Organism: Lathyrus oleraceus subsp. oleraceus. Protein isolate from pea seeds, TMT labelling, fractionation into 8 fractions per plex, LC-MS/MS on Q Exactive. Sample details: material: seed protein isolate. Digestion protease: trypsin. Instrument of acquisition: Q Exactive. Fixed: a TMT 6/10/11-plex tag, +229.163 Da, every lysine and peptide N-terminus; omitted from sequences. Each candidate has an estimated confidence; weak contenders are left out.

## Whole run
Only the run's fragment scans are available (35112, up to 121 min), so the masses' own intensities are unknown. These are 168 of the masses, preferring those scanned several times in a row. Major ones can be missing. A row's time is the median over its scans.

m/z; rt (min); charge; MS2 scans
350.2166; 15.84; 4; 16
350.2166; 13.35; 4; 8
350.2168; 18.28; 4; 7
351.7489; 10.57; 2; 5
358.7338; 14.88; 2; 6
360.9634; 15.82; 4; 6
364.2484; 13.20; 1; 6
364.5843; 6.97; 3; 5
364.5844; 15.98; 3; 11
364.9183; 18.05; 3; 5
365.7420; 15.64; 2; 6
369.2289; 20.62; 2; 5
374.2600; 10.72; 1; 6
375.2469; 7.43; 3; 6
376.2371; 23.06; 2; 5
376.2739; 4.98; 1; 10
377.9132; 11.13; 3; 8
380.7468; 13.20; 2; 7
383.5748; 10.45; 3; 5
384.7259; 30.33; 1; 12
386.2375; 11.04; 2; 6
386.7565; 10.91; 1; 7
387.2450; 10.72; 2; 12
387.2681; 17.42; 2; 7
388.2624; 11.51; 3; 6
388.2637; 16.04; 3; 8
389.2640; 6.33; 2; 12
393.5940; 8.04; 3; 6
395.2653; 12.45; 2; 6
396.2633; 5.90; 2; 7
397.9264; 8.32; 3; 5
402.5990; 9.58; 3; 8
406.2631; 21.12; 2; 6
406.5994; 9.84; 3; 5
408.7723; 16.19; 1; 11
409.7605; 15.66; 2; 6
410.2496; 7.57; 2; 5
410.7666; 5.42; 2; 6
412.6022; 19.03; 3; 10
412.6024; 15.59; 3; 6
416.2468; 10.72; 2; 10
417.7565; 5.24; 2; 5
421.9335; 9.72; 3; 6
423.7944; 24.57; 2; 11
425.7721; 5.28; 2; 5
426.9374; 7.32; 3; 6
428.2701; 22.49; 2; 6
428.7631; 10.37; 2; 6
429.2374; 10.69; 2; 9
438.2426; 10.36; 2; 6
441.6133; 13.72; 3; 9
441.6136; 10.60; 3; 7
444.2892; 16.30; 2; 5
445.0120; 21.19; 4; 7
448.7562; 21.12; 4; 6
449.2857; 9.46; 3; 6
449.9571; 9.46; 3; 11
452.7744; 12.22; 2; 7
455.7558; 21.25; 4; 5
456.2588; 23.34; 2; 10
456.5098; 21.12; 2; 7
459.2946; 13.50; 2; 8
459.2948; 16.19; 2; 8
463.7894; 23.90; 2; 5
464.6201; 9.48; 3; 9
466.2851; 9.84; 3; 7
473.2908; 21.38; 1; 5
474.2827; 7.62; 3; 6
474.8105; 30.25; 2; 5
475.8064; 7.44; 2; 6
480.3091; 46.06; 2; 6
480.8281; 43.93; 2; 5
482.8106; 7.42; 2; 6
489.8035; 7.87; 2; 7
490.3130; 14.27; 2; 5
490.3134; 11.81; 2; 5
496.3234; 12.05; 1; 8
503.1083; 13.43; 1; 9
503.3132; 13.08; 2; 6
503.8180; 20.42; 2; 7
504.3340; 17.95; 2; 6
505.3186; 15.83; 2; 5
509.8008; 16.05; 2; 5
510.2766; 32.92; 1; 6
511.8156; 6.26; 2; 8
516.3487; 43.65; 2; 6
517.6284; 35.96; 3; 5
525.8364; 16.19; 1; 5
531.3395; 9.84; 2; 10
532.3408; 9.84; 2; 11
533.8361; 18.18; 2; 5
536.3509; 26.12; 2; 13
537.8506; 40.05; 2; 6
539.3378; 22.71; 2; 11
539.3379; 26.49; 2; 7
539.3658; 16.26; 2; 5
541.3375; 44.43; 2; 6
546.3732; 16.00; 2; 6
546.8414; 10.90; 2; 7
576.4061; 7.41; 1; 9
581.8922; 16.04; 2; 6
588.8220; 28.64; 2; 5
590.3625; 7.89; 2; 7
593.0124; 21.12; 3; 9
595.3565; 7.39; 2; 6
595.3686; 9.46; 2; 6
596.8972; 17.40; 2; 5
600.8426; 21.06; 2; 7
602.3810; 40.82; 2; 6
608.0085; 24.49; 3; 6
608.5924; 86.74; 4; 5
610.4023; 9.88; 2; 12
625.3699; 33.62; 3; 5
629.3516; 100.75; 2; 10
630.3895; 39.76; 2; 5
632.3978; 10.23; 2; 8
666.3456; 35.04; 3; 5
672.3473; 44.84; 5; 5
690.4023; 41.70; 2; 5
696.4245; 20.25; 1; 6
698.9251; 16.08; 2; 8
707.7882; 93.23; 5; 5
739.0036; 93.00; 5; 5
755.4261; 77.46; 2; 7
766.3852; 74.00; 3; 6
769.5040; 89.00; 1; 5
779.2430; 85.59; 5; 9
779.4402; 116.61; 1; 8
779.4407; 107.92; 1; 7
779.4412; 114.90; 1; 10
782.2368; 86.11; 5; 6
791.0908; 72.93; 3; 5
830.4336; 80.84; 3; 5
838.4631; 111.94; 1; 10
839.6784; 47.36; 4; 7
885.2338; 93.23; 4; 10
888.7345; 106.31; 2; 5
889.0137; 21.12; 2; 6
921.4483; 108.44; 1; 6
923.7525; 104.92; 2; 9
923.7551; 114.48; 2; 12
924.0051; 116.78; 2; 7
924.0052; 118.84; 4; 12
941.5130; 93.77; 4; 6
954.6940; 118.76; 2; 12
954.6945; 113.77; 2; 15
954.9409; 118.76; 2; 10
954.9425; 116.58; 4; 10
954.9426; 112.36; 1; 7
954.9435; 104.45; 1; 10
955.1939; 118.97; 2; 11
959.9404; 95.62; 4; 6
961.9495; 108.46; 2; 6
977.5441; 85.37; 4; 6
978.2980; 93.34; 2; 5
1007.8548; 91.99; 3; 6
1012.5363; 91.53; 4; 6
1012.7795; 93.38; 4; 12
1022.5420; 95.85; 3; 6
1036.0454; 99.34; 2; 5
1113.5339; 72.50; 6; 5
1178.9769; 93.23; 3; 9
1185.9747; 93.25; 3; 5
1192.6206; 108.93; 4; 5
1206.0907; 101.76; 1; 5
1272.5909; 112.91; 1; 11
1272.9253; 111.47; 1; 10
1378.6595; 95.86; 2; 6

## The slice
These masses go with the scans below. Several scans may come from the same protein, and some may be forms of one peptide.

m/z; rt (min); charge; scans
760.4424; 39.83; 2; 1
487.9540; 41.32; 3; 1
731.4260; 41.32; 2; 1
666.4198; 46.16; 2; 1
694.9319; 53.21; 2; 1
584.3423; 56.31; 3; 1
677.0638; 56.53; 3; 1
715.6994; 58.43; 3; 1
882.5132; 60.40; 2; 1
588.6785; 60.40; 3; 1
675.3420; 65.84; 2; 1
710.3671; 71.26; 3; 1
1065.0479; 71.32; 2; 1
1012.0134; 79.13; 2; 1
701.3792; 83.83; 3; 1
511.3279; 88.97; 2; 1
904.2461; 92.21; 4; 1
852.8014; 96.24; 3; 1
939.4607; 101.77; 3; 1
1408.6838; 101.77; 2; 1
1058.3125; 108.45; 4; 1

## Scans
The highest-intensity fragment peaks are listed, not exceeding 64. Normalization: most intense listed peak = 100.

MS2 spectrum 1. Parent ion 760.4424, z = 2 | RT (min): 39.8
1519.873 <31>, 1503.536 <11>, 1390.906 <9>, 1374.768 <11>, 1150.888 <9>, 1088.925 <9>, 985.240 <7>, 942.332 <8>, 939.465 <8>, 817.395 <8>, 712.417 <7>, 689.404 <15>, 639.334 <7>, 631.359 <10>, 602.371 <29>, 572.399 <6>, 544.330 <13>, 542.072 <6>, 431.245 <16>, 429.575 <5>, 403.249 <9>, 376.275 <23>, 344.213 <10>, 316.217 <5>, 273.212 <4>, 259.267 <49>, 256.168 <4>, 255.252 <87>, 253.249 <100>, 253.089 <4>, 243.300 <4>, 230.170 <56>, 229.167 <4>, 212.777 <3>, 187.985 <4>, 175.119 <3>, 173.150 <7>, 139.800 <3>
Explained peaks: 230.170 intact tag | 316.217 a1+ | 344.213 b1+ | 376.275 y1+ | 403.249 a2+ | 431.245 b2+ | 544.330 b3+ | 602.371 y3+ | 631.359 b4+ | 689.404 y4+ | 712.417 b5-H2O+ | 1519.873 precursor+
Shortlist:
  NSLSVTSPEK 0.99

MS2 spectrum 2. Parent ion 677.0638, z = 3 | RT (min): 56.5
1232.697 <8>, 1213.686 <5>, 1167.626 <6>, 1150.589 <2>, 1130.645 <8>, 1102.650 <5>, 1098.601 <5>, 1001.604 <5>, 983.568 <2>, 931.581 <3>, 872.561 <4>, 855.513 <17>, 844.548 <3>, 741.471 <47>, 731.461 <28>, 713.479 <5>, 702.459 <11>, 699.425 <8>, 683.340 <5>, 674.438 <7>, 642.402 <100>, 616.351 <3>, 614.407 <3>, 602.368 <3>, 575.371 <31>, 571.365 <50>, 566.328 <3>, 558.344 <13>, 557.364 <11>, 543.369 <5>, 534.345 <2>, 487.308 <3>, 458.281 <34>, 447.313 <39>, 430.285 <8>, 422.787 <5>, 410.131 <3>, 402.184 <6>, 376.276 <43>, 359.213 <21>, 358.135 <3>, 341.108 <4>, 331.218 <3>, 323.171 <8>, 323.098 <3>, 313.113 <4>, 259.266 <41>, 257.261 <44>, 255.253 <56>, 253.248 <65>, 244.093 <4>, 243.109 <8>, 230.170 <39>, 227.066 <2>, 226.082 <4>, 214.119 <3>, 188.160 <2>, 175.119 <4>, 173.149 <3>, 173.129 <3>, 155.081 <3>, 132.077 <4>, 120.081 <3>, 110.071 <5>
Explained peaks: 214.119 int. VN | 230.170 intact tag | 243.109 int. NQ | 244.093 int. QD | 331.218 a1+ | 358.135 int. NQD | 359.213 b1+ | 376.276 y1+ | 430.285 a2+ | 447.313 y2+ | 458.281 b2+ | 543.369 a3+ | 557.364 y3-H2O+ | 558.344 y3-NH3+ | 571.365 b3+ | 575.371 y3+ | 614.407 a4+ | 642.402 b4+ | 674.438 y4+ | 713.479 a5+ | 731.461 y5+ | 741.471 b5+ | 844.548 y6+ | 855.513 b6+ | 931.581 y7+ | 983.568 b7+ | 1098.601 b8+ | 1167.626 b9-H2O+
Shortlist:
  EVIAVNQDSLGVQAK 0.99

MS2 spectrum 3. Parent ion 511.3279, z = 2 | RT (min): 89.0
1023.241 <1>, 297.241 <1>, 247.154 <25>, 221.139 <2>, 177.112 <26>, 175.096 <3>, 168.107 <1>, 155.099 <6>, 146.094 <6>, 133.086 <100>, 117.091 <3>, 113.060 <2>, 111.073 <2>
Explained peaks: none
Shortlist: not identified

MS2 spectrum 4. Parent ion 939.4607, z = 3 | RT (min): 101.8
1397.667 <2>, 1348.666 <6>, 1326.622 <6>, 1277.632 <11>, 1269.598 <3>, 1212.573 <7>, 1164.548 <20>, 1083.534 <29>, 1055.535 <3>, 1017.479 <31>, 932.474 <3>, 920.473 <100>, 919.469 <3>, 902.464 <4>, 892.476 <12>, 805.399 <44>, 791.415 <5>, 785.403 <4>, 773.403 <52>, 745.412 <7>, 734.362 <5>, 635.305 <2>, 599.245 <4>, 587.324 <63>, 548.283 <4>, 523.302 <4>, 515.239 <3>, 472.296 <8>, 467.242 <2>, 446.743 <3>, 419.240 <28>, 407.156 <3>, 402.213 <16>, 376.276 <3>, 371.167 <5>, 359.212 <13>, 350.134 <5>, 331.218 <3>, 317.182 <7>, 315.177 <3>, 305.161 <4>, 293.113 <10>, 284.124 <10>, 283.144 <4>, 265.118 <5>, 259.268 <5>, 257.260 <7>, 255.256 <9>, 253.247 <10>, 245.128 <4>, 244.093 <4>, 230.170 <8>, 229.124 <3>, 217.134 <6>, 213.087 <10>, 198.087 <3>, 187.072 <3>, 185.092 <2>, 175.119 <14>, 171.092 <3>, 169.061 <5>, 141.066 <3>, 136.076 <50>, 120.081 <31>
Explained peaks: 120.081 immonium F | 136.076 immonium Y | 169.061 int. EG-H2O | 175.119 y1+ | 185.092 int. PD-CO | 187.072 int. EG | 213.087 int. PD | 217.134 int. FP-CO | 230.170 intact tag | 244.093 int. EGG | 245.128 int. FP | 265.118 int. YE-CO | 284.124 int. PDA | 293.113 int. YE | 305.161 y2-NH3+ | 331.218 a1+ | 350.134 int. YEG | 359.212 b1+ | 402.213 y3-NH3+ | 407.156 int. YEGG | 419.240 y3+ | 472.296 b2+ | 548.283 y4+ | 587.324 b3+ | 599.245 int. PDAWE | 734.362 y5+ | 745.412 a4+ | 773.403 b4+ | 805.399 y6+ | 892.476 a5+ | 902.464 b5-H2O+ | 920.473 b5+ | 1017.479 y8+ | 1055.535 a6+ | 1083.534 b6+ | 1164.548 y9+ | 1212.573 b7+ | 1269.598 b8+ | 1277.632 y10+ | 1326.622 b9+ | 1348.666 y11+ | 1397.667 b10+
Shortlist:
  EIDWFYEGGAAAIFPDAWEPFR 0.99

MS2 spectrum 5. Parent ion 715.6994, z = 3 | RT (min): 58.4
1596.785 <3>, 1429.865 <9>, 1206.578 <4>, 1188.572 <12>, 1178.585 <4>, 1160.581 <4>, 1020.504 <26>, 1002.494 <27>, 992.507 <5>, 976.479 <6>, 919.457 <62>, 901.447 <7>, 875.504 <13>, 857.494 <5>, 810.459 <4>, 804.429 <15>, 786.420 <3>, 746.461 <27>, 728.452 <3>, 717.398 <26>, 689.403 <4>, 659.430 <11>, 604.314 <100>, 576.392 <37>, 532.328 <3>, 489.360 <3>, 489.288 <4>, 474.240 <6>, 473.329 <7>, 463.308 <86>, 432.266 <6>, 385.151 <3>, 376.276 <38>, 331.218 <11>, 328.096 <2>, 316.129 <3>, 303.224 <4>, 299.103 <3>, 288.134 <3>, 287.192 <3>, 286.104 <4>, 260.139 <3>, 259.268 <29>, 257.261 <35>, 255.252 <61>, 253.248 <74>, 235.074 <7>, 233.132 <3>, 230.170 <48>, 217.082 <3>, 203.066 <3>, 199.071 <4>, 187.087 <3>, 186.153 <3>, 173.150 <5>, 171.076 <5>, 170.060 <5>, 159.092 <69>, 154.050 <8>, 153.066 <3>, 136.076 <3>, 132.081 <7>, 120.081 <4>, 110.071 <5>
Explained peaks: 159.092 immonium W | 199.071 int. DT-H2O | 203.066 int. SD | 217.082 int. DT | 230.170 intact tag | 235.074 int. SM(ox) | 260.139 int. TW-CO | 288.134 int. TW | 303.224 a1+ | 316.129 int. WE | 331.218 b1+ | 376.276 y1+ | 432.266 b2+ | 463.308 y2+ | 489.288 b3+ | 576.392 y3+ | 604.314 b4+ | 659.430 y4-CH4SO+ | 689.403 a5+ | 717.398 b5+ | 746.461 y5-CH4SO+ | 786.420 b6-H2O+ | 804.429 b6+ | 810.459 y5+ | 875.504 y6-CH4SO+ | 901.447 b7-H2O+ | 919.457 b7+ | 992.507 a8+ | 1002.494 b8-H2O+ | 1020.504 b8+ | 1178.585 a9+ | 1188.572 b9-H2O+ | 1206.578 b9+
Shortlist:
  TTGDISDTWESM(ox)ISK 0.99

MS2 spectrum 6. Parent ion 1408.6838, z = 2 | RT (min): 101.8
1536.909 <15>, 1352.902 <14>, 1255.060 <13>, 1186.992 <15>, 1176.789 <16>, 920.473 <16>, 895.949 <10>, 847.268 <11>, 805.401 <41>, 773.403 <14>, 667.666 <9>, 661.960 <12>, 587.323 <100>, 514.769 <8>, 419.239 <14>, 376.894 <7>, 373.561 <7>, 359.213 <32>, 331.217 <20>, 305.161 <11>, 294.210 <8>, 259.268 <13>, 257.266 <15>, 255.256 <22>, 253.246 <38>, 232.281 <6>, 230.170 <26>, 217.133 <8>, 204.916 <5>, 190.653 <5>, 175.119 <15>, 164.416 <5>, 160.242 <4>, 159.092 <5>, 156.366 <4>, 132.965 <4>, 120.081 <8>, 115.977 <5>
The same neutral mass as scan 4, in a different charge state and at about the same time. The peaks in common include that scan's b1+, b3+, b4+, b5+, y1+, y3+ and y6+.
Explained peaks: 120.081 immonium F | 159.092 immonium W | 175.119 y1+ | 230.170 intact tag | 305.161 y2-NH3+ | 331.217 a1+ | 359.213 b1+ | 419.239 y3+ | 587.323 b3+ | 773.403 b4+ | 805.401 y6+ | 920.473 b5+
Shortlist:
  EIDWFYEGGAAAIFPDAWEPFR 0.90

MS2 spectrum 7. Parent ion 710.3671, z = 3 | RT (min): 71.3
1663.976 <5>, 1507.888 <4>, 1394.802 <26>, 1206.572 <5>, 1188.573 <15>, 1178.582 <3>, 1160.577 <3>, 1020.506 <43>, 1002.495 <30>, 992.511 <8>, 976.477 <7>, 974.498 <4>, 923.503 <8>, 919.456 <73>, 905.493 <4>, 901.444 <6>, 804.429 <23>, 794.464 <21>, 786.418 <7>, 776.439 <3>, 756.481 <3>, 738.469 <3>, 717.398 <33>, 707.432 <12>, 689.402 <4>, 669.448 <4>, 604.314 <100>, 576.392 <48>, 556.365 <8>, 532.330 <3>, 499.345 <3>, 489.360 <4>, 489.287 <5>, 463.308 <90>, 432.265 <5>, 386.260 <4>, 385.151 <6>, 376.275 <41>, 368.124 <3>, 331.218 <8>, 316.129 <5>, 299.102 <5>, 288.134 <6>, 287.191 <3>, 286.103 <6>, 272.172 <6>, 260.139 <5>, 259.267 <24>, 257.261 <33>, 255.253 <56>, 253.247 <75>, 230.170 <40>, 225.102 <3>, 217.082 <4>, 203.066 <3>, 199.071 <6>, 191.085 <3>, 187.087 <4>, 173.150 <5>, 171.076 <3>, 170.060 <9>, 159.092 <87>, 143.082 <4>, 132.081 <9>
Relative to scan 5, this peptide measures about 16.00 Da lighter. Recurring here: scan 5's b4+, b5+, b6+, b7+, b8+, y1+, y2+ and y3+. Shifted by that mass: scan 5's y5+ to 794.464.
Explained peaks: 159.092 immonium W | 199.071 int. DT-H2O | 203.066 int. SD | 217.082 int. DT | 230.170 intact tag | 260.139 int. TW-CO | 288.134 int. TW | 316.129 int. WE | 331.218 b1+ | 376.275 y1+ | 432.265 b2+ | 463.308 y2+ | 489.287 b3+ | 576.392 y3+ | 604.314 b4+ | 689.402 a5+ | 707.432 y4+ | 717.398 b5+ | 776.439 a6+ | 786.418 b6-H2O+ | 794.464 y5+ | 804.429 b6+ | 901.444 b7-H2O+ | 905.493 y6-H2O+ | 919.456 b7+ | 923.503 y6+ | 992.511 a8+ | 1002.495 b8-H2O+ | 1020.506 b8+ | 1188.573 b9-H2O+
Shortlist:
  TTGDISDTWESMISK 0.99

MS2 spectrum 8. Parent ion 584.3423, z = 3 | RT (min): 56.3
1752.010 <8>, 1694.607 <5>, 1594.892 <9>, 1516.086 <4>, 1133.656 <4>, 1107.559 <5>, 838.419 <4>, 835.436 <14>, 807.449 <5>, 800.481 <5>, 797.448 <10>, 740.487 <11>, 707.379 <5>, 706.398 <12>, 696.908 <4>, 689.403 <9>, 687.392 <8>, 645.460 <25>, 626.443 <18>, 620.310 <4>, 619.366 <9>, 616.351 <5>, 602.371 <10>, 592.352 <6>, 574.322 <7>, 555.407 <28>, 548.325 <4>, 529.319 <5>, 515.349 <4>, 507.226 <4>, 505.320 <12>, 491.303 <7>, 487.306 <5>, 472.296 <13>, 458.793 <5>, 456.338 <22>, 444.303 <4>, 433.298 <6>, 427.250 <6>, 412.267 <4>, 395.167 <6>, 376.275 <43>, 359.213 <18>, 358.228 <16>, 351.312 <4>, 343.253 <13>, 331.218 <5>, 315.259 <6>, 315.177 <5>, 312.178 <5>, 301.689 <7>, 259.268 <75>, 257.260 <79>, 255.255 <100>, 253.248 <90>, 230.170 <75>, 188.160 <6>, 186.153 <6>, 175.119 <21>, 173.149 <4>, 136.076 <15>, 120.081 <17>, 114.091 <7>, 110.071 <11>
Explained peaks: 120.081 immonium F | 175.119 y1+ | 230.170 intact tag | 331.218 a1+ | 359.213 b1+ | 444.303 a2+ | 458.793 y6++ | 472.296 b2+ | 515.349 y2-NH3+ | 619.366 b3+ | 645.460 y3+ | 696.908 y10++ | 706.398 b4+ | 800.481 y5-NH3+ | 807.449 a5+ | 835.436 b5+
Shortlist:
  ELFSEVGDLKR 0.99

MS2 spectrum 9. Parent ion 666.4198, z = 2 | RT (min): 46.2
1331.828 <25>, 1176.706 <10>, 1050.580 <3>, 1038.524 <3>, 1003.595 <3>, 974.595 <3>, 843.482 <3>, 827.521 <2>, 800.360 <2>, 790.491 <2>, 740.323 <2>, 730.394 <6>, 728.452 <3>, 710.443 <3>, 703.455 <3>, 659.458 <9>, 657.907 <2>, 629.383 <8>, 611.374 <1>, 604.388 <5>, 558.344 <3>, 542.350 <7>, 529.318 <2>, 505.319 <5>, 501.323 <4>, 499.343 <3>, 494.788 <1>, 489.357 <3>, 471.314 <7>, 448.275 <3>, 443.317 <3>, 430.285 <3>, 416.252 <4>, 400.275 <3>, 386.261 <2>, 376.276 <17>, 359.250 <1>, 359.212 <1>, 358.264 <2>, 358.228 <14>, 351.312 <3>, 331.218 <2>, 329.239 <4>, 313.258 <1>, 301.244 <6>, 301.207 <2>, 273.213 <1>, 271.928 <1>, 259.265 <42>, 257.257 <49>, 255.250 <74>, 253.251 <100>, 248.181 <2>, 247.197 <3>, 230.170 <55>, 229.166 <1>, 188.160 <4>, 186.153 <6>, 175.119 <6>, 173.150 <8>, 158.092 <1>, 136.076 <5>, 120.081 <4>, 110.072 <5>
Explained peaks: 230.170 intact tag | 358.228 b1+ | 358.264 y1-H2O+ | 359.250 y1-NH3+ | 376.276 y1+ | 443.317 a2+ | 471.314 b2+ | 505.319 y2+ | 542.350 b3+ | 604.388 y3+ | 611.374 b4-H2O+ | 629.383 b4+ | 657.907 precursor-NH3++ | 703.455 y4+ | 710.443 b5-H2O+ | 728.452 b5+ | 790.491 y5+ | 827.521 b6+ | 1331.828 precursor+
Shortlist:
  QLASVVEK 0.99

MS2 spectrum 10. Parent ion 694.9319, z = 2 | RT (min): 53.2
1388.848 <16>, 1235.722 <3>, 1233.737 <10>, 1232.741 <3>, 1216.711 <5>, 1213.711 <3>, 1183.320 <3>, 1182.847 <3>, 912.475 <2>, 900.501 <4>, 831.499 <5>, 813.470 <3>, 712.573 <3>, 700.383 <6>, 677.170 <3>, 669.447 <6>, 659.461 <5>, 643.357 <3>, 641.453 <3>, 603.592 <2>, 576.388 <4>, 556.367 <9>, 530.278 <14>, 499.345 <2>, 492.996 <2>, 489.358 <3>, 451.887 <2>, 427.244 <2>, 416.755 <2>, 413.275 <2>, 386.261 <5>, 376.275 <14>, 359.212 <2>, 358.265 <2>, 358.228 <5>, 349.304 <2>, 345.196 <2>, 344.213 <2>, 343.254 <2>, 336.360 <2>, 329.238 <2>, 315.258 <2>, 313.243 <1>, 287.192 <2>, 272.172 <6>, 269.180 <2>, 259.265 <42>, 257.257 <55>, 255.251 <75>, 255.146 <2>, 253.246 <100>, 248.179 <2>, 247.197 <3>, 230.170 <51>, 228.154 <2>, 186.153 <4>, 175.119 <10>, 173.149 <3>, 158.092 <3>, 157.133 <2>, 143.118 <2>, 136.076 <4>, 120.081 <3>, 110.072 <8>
Explained peaks: 230.170 intact tag | 358.228 b1+ | 358.265 y1-H2O+ | 376.275 y1+ | 489.358 y2+ | 530.278 b3+ | 576.388 y3+ | 643.357 b4+ | 700.383 b5+ | 813.470 b6+ | 900.501 b7+ | 1388.848 precursor+
Shortlist:
  QGDLGLSLK 0.90

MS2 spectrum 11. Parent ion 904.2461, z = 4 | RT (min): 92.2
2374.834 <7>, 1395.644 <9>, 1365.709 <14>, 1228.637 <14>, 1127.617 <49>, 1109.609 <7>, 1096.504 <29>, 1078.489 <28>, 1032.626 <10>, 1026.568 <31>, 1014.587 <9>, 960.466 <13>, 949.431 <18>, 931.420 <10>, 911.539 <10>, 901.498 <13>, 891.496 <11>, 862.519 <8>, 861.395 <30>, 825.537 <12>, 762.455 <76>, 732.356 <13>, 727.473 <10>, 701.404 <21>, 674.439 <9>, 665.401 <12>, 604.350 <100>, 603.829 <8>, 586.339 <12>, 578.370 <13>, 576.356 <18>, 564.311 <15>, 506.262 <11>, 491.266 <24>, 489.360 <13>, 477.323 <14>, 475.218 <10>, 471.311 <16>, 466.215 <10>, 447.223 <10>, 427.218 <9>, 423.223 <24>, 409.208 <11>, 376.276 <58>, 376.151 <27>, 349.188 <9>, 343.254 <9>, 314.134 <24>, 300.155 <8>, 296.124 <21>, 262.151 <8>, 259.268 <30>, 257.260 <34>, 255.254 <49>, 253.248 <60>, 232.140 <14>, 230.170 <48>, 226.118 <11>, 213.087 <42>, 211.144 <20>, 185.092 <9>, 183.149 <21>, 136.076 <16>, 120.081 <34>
Explained peaks: 136.076 immonium Y | 230.170 intact tag | 296.124 int. DTP-H2O | 314.134 int. DTP | 376.151 int. PDY | 376.276 y1+ | 423.223 int. PPLD | 427.218 int. PLDT | 475.218 int. PDYV | 477.323 y2+ | 491.266 b3+ | 576.356 a4+ | 578.370 y3+ | 586.339 b4-H2O+ | 604.350 b4+ | 665.401 y4+ | 701.404 b5+ | 762.455 y5+ | 891.496 y6+ | 911.539 b7+ | 1026.568 b8+ | 1109.609 b9-H2O+ | 1127.617 b9+ | 1365.709 y10+
Shortlist:
  SSSLPPLDTPLSSVVLPDTLPDYVEPSTTK 0.90

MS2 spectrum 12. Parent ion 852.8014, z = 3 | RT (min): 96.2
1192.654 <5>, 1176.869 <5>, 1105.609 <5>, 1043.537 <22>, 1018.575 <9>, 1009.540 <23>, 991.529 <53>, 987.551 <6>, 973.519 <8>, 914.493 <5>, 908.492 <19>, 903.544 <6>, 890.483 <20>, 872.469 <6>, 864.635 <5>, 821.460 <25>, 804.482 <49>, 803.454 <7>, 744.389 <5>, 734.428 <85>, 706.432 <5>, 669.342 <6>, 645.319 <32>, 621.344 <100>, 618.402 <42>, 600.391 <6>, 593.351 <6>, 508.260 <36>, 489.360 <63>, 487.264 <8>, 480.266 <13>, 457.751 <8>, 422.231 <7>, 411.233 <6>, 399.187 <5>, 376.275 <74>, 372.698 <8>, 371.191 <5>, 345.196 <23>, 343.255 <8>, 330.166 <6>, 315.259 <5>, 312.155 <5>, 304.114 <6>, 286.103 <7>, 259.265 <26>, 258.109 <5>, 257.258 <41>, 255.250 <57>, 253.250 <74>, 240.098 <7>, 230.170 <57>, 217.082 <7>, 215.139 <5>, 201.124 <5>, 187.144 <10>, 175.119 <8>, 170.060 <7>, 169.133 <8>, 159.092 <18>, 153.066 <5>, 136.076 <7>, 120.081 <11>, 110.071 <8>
Explained peaks: 136.076 immonium Y | 159.092 immonium W | 187.144 int. TI-CO | 201.124 int. LS | 215.139 int. TI | 217.082 int. DT | 230.170 intact tag | 286.103 int. SDT-H2O | 304.114 int. SDT | 312.155 int. DTL-H2O | 330.166 int. DTL | 345.196 b1+ | 376.275 y1+ | 480.266 a2+ | 489.360 y2+ | 508.260 b2+ | 593.351 a3+ | 600.391 y3-H2O+ | 618.402 y3+ | 621.344 b3+ | 706.432 a4+ | 734.428 b4+ | 803.454 b5-H2O+ | 804.482 y4+ | 821.460 b5+ | 890.483 b6-H2O+ | 903.544 y5+ | 908.492 b6+ | 991.529 b7-H2O+ | 1009.540 b7+ | 1018.575 y6+
Shortlist:
  DYLLSSTISDTLDVWELK 0.99

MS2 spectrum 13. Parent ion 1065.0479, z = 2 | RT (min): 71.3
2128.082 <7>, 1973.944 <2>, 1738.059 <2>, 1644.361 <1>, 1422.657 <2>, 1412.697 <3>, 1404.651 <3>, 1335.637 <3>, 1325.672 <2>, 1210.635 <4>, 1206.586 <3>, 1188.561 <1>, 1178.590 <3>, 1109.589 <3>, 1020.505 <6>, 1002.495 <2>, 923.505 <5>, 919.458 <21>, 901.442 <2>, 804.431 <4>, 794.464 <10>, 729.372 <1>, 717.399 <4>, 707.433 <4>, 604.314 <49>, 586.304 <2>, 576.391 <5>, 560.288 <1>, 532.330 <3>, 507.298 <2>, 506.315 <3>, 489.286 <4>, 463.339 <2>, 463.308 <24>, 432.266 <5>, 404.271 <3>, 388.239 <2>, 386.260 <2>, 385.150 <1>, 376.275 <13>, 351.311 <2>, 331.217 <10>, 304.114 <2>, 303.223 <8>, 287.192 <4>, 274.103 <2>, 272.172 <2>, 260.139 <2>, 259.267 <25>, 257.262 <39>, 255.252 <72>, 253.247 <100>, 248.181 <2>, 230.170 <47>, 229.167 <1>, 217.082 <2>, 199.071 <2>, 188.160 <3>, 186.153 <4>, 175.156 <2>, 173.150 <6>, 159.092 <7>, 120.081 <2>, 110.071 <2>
The same neutral mass as scan 7, at another charge and at about the same time. Recurring here: that scan's b7+, b8+, y1+, y2+, y3+, y4+, y5+ and y6+.
Explained peaks: 159.092 immonium W | 230.170 intact tag | 274.103 int. TGD | 303.223 a1+ | 304.114 int. SDT | 331.217 b1+ | 376.275 y1+ | 404.271 a2+ | 432.266 b2+ | 463.308 y2+ | 489.286 b3+ | 576.391 y3+ | 586.304 b4-H2O+ | 604.314 b4+ | 707.433 y4+ | 717.399 b5+ | 794.464 y5+ | 804.431 b6+ | 901.442 b7-H2O+ | 919.458 b7+ | 923.505 y6+ | 1002.495 b8-H2O+ | 1020.505 b8+ | 1109.589 y7+ | 1178.590 a9+ | 1206.586 b9+ | 1210.635 y8+ | 1325.672 y9+ | 1335.637 b10+ | 1404.651 b11-H2O+ | 1412.697 y10+ | 1422.657 b11+
Shortlist:
  TTGDISDTWESMISK 0.99

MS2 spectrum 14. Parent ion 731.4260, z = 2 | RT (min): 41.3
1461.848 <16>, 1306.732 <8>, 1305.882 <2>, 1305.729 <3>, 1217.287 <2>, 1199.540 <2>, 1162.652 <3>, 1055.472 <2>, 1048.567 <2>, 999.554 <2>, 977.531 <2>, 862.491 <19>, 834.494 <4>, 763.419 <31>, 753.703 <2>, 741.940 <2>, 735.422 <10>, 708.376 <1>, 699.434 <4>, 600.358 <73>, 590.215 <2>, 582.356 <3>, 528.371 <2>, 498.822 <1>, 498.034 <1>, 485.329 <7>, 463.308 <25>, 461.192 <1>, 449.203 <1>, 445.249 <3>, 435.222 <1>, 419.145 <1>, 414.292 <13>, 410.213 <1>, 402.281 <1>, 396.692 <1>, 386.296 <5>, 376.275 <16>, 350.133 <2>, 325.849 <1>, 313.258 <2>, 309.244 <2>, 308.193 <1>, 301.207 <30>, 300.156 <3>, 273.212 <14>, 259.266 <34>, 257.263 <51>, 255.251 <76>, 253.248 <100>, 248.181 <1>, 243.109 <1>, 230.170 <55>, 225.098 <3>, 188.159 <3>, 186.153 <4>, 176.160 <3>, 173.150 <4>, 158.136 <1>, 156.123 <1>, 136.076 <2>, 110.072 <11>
Explained peaks: 110.072 immonium H | 136.076 immonium Y | 230.170 intact tag | 273.212 a1+ | 300.156 int. LAD | 301.207 b1+ | 350.133 int. ADY | 376.275 y1+ | 386.296 a2+ | 414.292 b2+ | 449.203 int. ADYV | 463.308 y2+ | 485.329 b3+ | 582.356 y3-H2O+ | 600.358 b4+ | 699.434 y4+ | 735.422 a5+ | 763.419 b5+ | 834.494 a6+ | 862.491 b6+ | 977.531 y6+ | 999.554 b7+ | 1048.567 y7+ | 1461.848 precursor+
Shortlist:
  ALADYVHSK 0.99

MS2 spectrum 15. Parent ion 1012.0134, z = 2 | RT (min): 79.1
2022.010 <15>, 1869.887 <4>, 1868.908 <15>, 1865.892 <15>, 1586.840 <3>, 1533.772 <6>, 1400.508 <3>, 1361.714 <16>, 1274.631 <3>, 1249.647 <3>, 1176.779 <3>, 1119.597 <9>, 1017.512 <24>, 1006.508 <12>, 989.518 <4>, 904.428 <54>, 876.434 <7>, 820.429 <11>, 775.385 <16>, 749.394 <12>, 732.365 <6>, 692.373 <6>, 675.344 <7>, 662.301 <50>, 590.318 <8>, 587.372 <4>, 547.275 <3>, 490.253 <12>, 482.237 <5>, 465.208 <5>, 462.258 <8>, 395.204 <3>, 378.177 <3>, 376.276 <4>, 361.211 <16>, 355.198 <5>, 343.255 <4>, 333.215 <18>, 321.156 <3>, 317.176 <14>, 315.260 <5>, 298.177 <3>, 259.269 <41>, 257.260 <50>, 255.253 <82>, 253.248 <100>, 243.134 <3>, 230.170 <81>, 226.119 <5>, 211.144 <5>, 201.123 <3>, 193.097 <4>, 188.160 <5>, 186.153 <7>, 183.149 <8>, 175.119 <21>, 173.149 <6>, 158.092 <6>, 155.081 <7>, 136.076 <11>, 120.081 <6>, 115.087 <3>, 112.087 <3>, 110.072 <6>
Explained peaks: 112.087 immonium R-NH3 | 136.076 immonium Y | 158.092 y1-NH3+ | 175.119 y1+ | 226.119 int. AGP | 230.170 intact tag | 298.177 int. PLS | 321.156 y2-NH3+ | 333.215 a1+ | 355.198 int. GPLS | 361.211 b1+ | 378.177 y3-NH3+ | 395.204 y3+ | 462.258 a2+ | 465.208 y4-NH3+ | 482.237 y4+ | 490.253 b2+ | 547.275 b3+ | 662.301 b4+ | 675.344 y6-NH3+ | 692.373 y6+ | 732.365 y7-NH3+ | 749.394 y7+ | 775.385 b5+ | 820.429 y8+ | 876.434 a6+ | 904.428 b6+ | 989.518 a7+ | 1006.508 y9+ | 1017.512 b7+ | 1119.597 y10+ | 1274.631 b9+ | 1361.714 y12+ | 1533.772 y14+
Shortlist:
  MEGDLEIWAGPLSGYR 0.99

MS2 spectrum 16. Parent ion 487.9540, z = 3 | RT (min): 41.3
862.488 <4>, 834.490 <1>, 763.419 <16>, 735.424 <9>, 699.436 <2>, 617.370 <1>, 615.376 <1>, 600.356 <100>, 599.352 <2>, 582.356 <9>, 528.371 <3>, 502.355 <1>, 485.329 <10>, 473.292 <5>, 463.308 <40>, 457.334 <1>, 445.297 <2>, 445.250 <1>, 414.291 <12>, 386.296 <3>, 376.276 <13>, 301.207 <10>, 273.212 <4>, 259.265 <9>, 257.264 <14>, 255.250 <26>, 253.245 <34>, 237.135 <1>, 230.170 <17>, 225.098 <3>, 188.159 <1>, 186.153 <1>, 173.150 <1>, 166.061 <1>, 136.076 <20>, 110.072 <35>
Same neutral mass as scan 14, at another charge and at about the same time. Recurring here: scan 14's b2+, b3+, b4+, b5+, b6+, y1+, y2+ and y4+.
Explained peaks: 110.072 immonium H | 136.076 immonium Y | 225.098 int. HS | 230.170 intact tag | 237.135 int. VH | 273.212 a1+ | 301.207 b1+ | 376.276 y1+ | 386.296 a2+ | 414.291 b2+ | 445.297 y2-H2O+ | 457.334 a3+ | 463.308 y2+ | 485.329 b3+ | 582.356 y3-H2O+ | 600.356 b4+ | 699.436 y4+ | 735.424 a5+ | 763.419 b5+ | 834.490 a6+ | 862.488 b6+
Shortlist:
  ALADYVHSK 0.99

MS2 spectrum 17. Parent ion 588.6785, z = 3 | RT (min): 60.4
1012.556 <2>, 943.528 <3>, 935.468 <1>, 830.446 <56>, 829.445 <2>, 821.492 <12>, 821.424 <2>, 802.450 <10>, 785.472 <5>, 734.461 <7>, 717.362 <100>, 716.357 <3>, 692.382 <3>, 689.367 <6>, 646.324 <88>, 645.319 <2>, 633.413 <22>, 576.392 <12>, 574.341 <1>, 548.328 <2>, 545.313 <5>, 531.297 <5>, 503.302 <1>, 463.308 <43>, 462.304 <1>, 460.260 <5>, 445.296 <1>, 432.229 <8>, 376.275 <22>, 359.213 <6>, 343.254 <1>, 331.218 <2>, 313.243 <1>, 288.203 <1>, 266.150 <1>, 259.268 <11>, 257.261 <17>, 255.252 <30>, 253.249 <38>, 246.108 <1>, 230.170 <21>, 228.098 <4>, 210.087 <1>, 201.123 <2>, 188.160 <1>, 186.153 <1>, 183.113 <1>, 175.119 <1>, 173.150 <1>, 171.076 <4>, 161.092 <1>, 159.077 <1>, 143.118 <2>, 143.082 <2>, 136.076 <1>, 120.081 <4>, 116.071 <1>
Explained peaks: 159.077 int. TG | 183.113 int. IS-H2O | 201.123 int. IS | 228.098 int. STG-H2O | 230.170 intact tag | 246.108 int. STG | 331.218 a1+ | 359.213 b1+ | 376.275 y1+ | 445.296 y2-H2O+ | 460.260 b2+ | 463.308 y2+ | 503.302 a3+ | 531.297 b3+ | 576.392 y3+ | 633.413 y4+ | 646.324 b4+ | 689.367 a5+ | 717.362 b5+ | 734.461 y5+ | 802.450 a6+ | 821.492 y6+ | 830.446 b6+ | 943.528 b7+ | 1012.556 b8-H2O+
Shortlist:
  ETADALISTGLSK 0.99

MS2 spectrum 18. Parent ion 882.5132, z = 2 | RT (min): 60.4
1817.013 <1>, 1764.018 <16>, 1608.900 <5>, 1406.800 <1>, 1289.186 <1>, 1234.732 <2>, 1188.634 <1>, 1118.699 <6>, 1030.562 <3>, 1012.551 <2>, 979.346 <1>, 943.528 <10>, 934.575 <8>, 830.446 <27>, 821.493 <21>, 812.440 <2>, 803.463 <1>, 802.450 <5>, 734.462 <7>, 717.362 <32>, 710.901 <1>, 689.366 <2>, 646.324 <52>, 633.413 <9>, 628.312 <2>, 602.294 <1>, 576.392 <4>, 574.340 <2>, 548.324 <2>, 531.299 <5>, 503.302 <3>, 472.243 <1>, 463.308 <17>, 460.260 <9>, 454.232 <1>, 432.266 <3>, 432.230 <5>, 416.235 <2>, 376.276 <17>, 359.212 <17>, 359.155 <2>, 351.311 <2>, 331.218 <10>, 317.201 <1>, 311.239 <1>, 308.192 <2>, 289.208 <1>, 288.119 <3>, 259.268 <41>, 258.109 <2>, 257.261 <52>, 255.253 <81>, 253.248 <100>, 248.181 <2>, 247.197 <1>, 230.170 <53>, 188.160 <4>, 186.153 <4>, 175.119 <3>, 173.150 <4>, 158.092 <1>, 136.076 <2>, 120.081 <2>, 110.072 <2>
Same neutral mass as scan 17, at another charge and at about the same time. Recurring here: scan 17's b6+, b7+, y1+, y2+, y3+, y4+, y5+ and y6+.
Explained peaks: 230.170 intact tag | 258.109 int. ADA | 288.119 int. TAD | 331.218 a1+ | 359.155 int. TADA | 359.212 b1+ | 376.276 y1+ | 432.266 a2+ | 460.260 b2+ | 463.308 y2+ | 503.302 a3+ | 531.299 b3+ | 576.392 y3+ | 628.312 b4-H2O+ | 633.413 y4+ | 646.324 b4+ | 689.366 a5+ | 717.362 b5+ | 734.462 y5+ | 802.450 a6+ | 812.440 b6-H2O+ | 821.493 y6+ | 830.446 b6+ | 934.575 y7+ | 943.528 b7+ | 1012.551 b8-H2O+ | 1030.562 b8+ | 1118.699 y9+ | 1188.634 b10+ | 1764.018 precursor+
Shortlist:
  ETADALISTGLSK 0.99

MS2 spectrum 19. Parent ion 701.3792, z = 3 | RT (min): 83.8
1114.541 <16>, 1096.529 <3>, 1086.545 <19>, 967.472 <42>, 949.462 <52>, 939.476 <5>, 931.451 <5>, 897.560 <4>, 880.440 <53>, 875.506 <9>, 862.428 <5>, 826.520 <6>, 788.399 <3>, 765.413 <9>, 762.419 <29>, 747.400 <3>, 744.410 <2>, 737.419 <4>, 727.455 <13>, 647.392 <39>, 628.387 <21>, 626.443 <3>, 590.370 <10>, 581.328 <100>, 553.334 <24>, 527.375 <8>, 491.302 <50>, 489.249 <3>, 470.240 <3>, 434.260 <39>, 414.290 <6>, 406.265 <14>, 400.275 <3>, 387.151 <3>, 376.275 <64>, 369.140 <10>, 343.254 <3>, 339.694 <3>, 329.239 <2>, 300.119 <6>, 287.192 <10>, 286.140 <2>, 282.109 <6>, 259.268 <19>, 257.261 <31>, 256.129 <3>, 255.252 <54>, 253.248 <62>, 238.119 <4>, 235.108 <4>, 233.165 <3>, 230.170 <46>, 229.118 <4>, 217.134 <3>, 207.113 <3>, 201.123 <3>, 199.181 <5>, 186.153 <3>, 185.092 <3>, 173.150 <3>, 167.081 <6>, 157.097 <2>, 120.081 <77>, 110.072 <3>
Explained peaks: 120.081 immonium F | 157.097 int. GV | 167.081 int. PS-H2O | 185.092 int. PS | 201.123 int. LD-CO | 207.113 int. SF-CO | 229.118 int. LD | 230.170 intact tag | 235.108 int. SF | 282.109 int. PSD-H2O | 286.140 int. LDG | 287.192 b1+ | 300.119 int. PSD | 376.275 y1+ | 387.151 int. PSDS | 406.265 a2+ | 434.260 b2+ | 491.302 y2+ | 553.334 a3+ | 581.328 b3+ | 590.370 y3+ | 647.392 y4+ | 737.419 a5+ | 744.410 y5-H2O+ | 747.400 b5-H2O+ | 762.419 y5+ | 765.413 b5+ | 862.428 b6-H2O+ | 875.506 y6+ | 880.440 b6+ | 939.476 a7+ | 949.462 b7-H2O+ | 967.472 b7+ | 1086.545 a8+ | 1096.529 b8-H2O+ | 1114.541 b8+
Shortlist:
  GFFPSDSFLLDGVDK 0.99
Probable second peptide in the scan: VALDVVAPSAALPPFGAVQEM(ox)DK/4 at m/z 700.64, with 400.275 b2+ | 628.387 b4+ | 727.455 b5+ | 826.520 b6+ | 897.560 b7+

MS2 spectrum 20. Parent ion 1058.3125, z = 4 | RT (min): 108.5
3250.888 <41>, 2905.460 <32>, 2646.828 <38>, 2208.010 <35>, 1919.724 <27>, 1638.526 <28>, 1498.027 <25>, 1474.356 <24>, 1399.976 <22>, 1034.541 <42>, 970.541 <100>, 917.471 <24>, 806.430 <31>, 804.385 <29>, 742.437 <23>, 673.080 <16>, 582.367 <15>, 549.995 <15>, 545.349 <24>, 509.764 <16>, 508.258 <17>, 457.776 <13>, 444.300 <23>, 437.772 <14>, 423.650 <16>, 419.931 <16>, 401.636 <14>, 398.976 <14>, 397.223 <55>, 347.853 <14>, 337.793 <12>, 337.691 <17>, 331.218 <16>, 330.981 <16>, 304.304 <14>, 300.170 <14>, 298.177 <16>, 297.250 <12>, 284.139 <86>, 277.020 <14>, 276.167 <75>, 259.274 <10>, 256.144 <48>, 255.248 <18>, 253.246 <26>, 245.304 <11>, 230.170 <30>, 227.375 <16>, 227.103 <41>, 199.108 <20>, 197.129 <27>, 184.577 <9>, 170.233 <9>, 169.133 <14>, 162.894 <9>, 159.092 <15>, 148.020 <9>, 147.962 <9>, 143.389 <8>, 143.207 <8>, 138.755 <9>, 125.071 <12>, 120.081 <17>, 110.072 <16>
Explained peaks: 110.072 immonium H | 159.092 immonium W | 230.170 intact tag | 276.167 y2+ | 331.218 b1+ | 444.300 b2+ | 545.349 b3+ | 804.385 y7+ | 806.430 b5+ | 917.471 y8+ | 970.541 b7-CH4SO+ | 1034.541 b7+
Shortlist:
  TLTM(ox)NLDVPEPWLVEPVLTVHDLDNILLENLGDTR 0.60
  other 0.40

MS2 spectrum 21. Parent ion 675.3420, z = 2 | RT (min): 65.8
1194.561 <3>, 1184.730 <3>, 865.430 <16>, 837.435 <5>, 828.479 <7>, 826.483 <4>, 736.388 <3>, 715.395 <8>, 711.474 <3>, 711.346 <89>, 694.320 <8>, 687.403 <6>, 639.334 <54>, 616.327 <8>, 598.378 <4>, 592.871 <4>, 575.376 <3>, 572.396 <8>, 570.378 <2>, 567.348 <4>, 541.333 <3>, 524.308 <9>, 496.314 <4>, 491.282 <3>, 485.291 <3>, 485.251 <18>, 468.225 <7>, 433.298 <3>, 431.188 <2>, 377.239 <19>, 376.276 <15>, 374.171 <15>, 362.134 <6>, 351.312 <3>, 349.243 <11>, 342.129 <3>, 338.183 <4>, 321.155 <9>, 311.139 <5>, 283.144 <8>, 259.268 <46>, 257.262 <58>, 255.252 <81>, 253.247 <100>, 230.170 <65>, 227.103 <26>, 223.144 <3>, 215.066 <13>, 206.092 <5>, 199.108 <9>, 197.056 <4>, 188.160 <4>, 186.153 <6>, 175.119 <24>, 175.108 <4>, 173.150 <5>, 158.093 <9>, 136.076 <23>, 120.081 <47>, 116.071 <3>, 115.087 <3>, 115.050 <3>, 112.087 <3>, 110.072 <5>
Explained peaks: 112.087 immonium R-NH3 | 120.081 immonium F | 136.076 immonium Y | 158.093 y1-NH3+ | 175.119 y1+ | 230.170 intact tag | 321.155 y2-NH3+ | 338.183 y2+ | 342.129 int. DPE | 349.243 a1+ | 374.171 int. PEF | 377.239 b1+ | 468.225 y3-NH3+ | 485.251 y3+ | 496.314 a2+ | 524.308 b2+ | 639.334 b3+ | 694.320 y5-NH3+ | 711.346 y5+ | 736.388 b4+ | 837.435 a5+ | 865.430 b5+
Shortlist:
  FFDPEFYR 0.99

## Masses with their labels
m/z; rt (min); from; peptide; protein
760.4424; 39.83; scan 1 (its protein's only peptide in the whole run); NSLSVTSPEK; BP80 (rests on one peptide)
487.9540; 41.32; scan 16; ALADYVHSK; Alpha-galactosidase (A0A9D4XZU2)
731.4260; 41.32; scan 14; ALADYVHSK; Alpha-galactosidase (A0A9D4XZU2)
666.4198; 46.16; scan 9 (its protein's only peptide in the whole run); QLASVVEK; Enoyl reductase (ER) domain-containing protein (A0A9D4VQ77) (rests on one peptide)
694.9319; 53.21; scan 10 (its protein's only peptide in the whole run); QGDLGLSLK; Uncharacterized protein (A0A9D5AP37) (rests on one peptide)
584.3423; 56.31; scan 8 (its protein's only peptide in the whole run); ELFSEVGDLKR; THO complex subunit 4A (A0A9D4VV41) (rests on one peptide)
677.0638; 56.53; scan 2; EVIAVNQDSLGVQAK; Alpha-galactosidase (A0A9D4XZU2)
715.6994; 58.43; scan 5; TTGDISDTWESM(ox)ISK; Alpha-galactosidase (A0A9D4XZU2)
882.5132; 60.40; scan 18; ETADALISTGLSK; Alpha-galactosidase (A0A9D4XZU2)
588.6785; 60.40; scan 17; ETADALISTGLSK; Alpha-galactosidase (A0A9D4XZU2)
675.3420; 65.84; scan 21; FFDPEFYR; Proline iminopeptidase (A0A9D5H0P7)
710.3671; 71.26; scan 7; TTGDISDTWESMISK; Alpha-galactosidase (A0A9D4XZU2)
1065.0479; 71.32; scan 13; TTGDISDTWESMISK; Alpha-galactosidase (A0A9D4XZU2)
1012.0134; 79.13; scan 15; MEGDLEIWAGPLSGYR; Alpha-galactosidase (A0A9D4XZU2)
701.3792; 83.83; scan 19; GFFPSDSFLLDGVDK; Proline iminopeptidase (A0A9D5H0P7)
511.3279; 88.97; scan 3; unknown; -
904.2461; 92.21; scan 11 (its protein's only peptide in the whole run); SSSLPPLDTPLSSVVLPDTLPDYVEPSTTK; Complex III subunit II (A0A9D4XLW6) (rests on one peptide)
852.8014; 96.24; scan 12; DYLLSSTISDTLDVWELK; UDP-glucose:glycoprotein glucosyltransferase (A0A9D5H185)
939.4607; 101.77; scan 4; EIDWFYEGGAAAIFPDAWEPFR; Proline iminopeptidase (A0A9D5H0P7)
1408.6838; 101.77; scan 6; EIDWFYEGGAAAIFPDAWEPFR; Proline iminopeptidase (A0A9D5H0P7)
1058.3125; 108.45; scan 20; TLTM(ox)NLDVPEPWLVEPVLTVHDLDNILLENLGDTR (uncertain); UDP-glucose:glycoprotein glucosyltransferase (A0A9D5H185), if the peptide is right

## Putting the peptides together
- Scans 2, 5, 7, 13, 14, 15, 16, 17 and 18: 5 peptides of Alpha-galactosidase (KIW84_033899, A0A9D4XZU2). These scans cover residues 70-82, 118-126, 222-236, 305-319 and 323-338 of its 405 residues.
- Scans 4, 6, 19 and 21: 3 peptides of Proline iminopeptidase (KIW84_015630, A0A9D5H0P7). These scans cover residues 129-136, 216-237 and 312-326 of its 395 residues.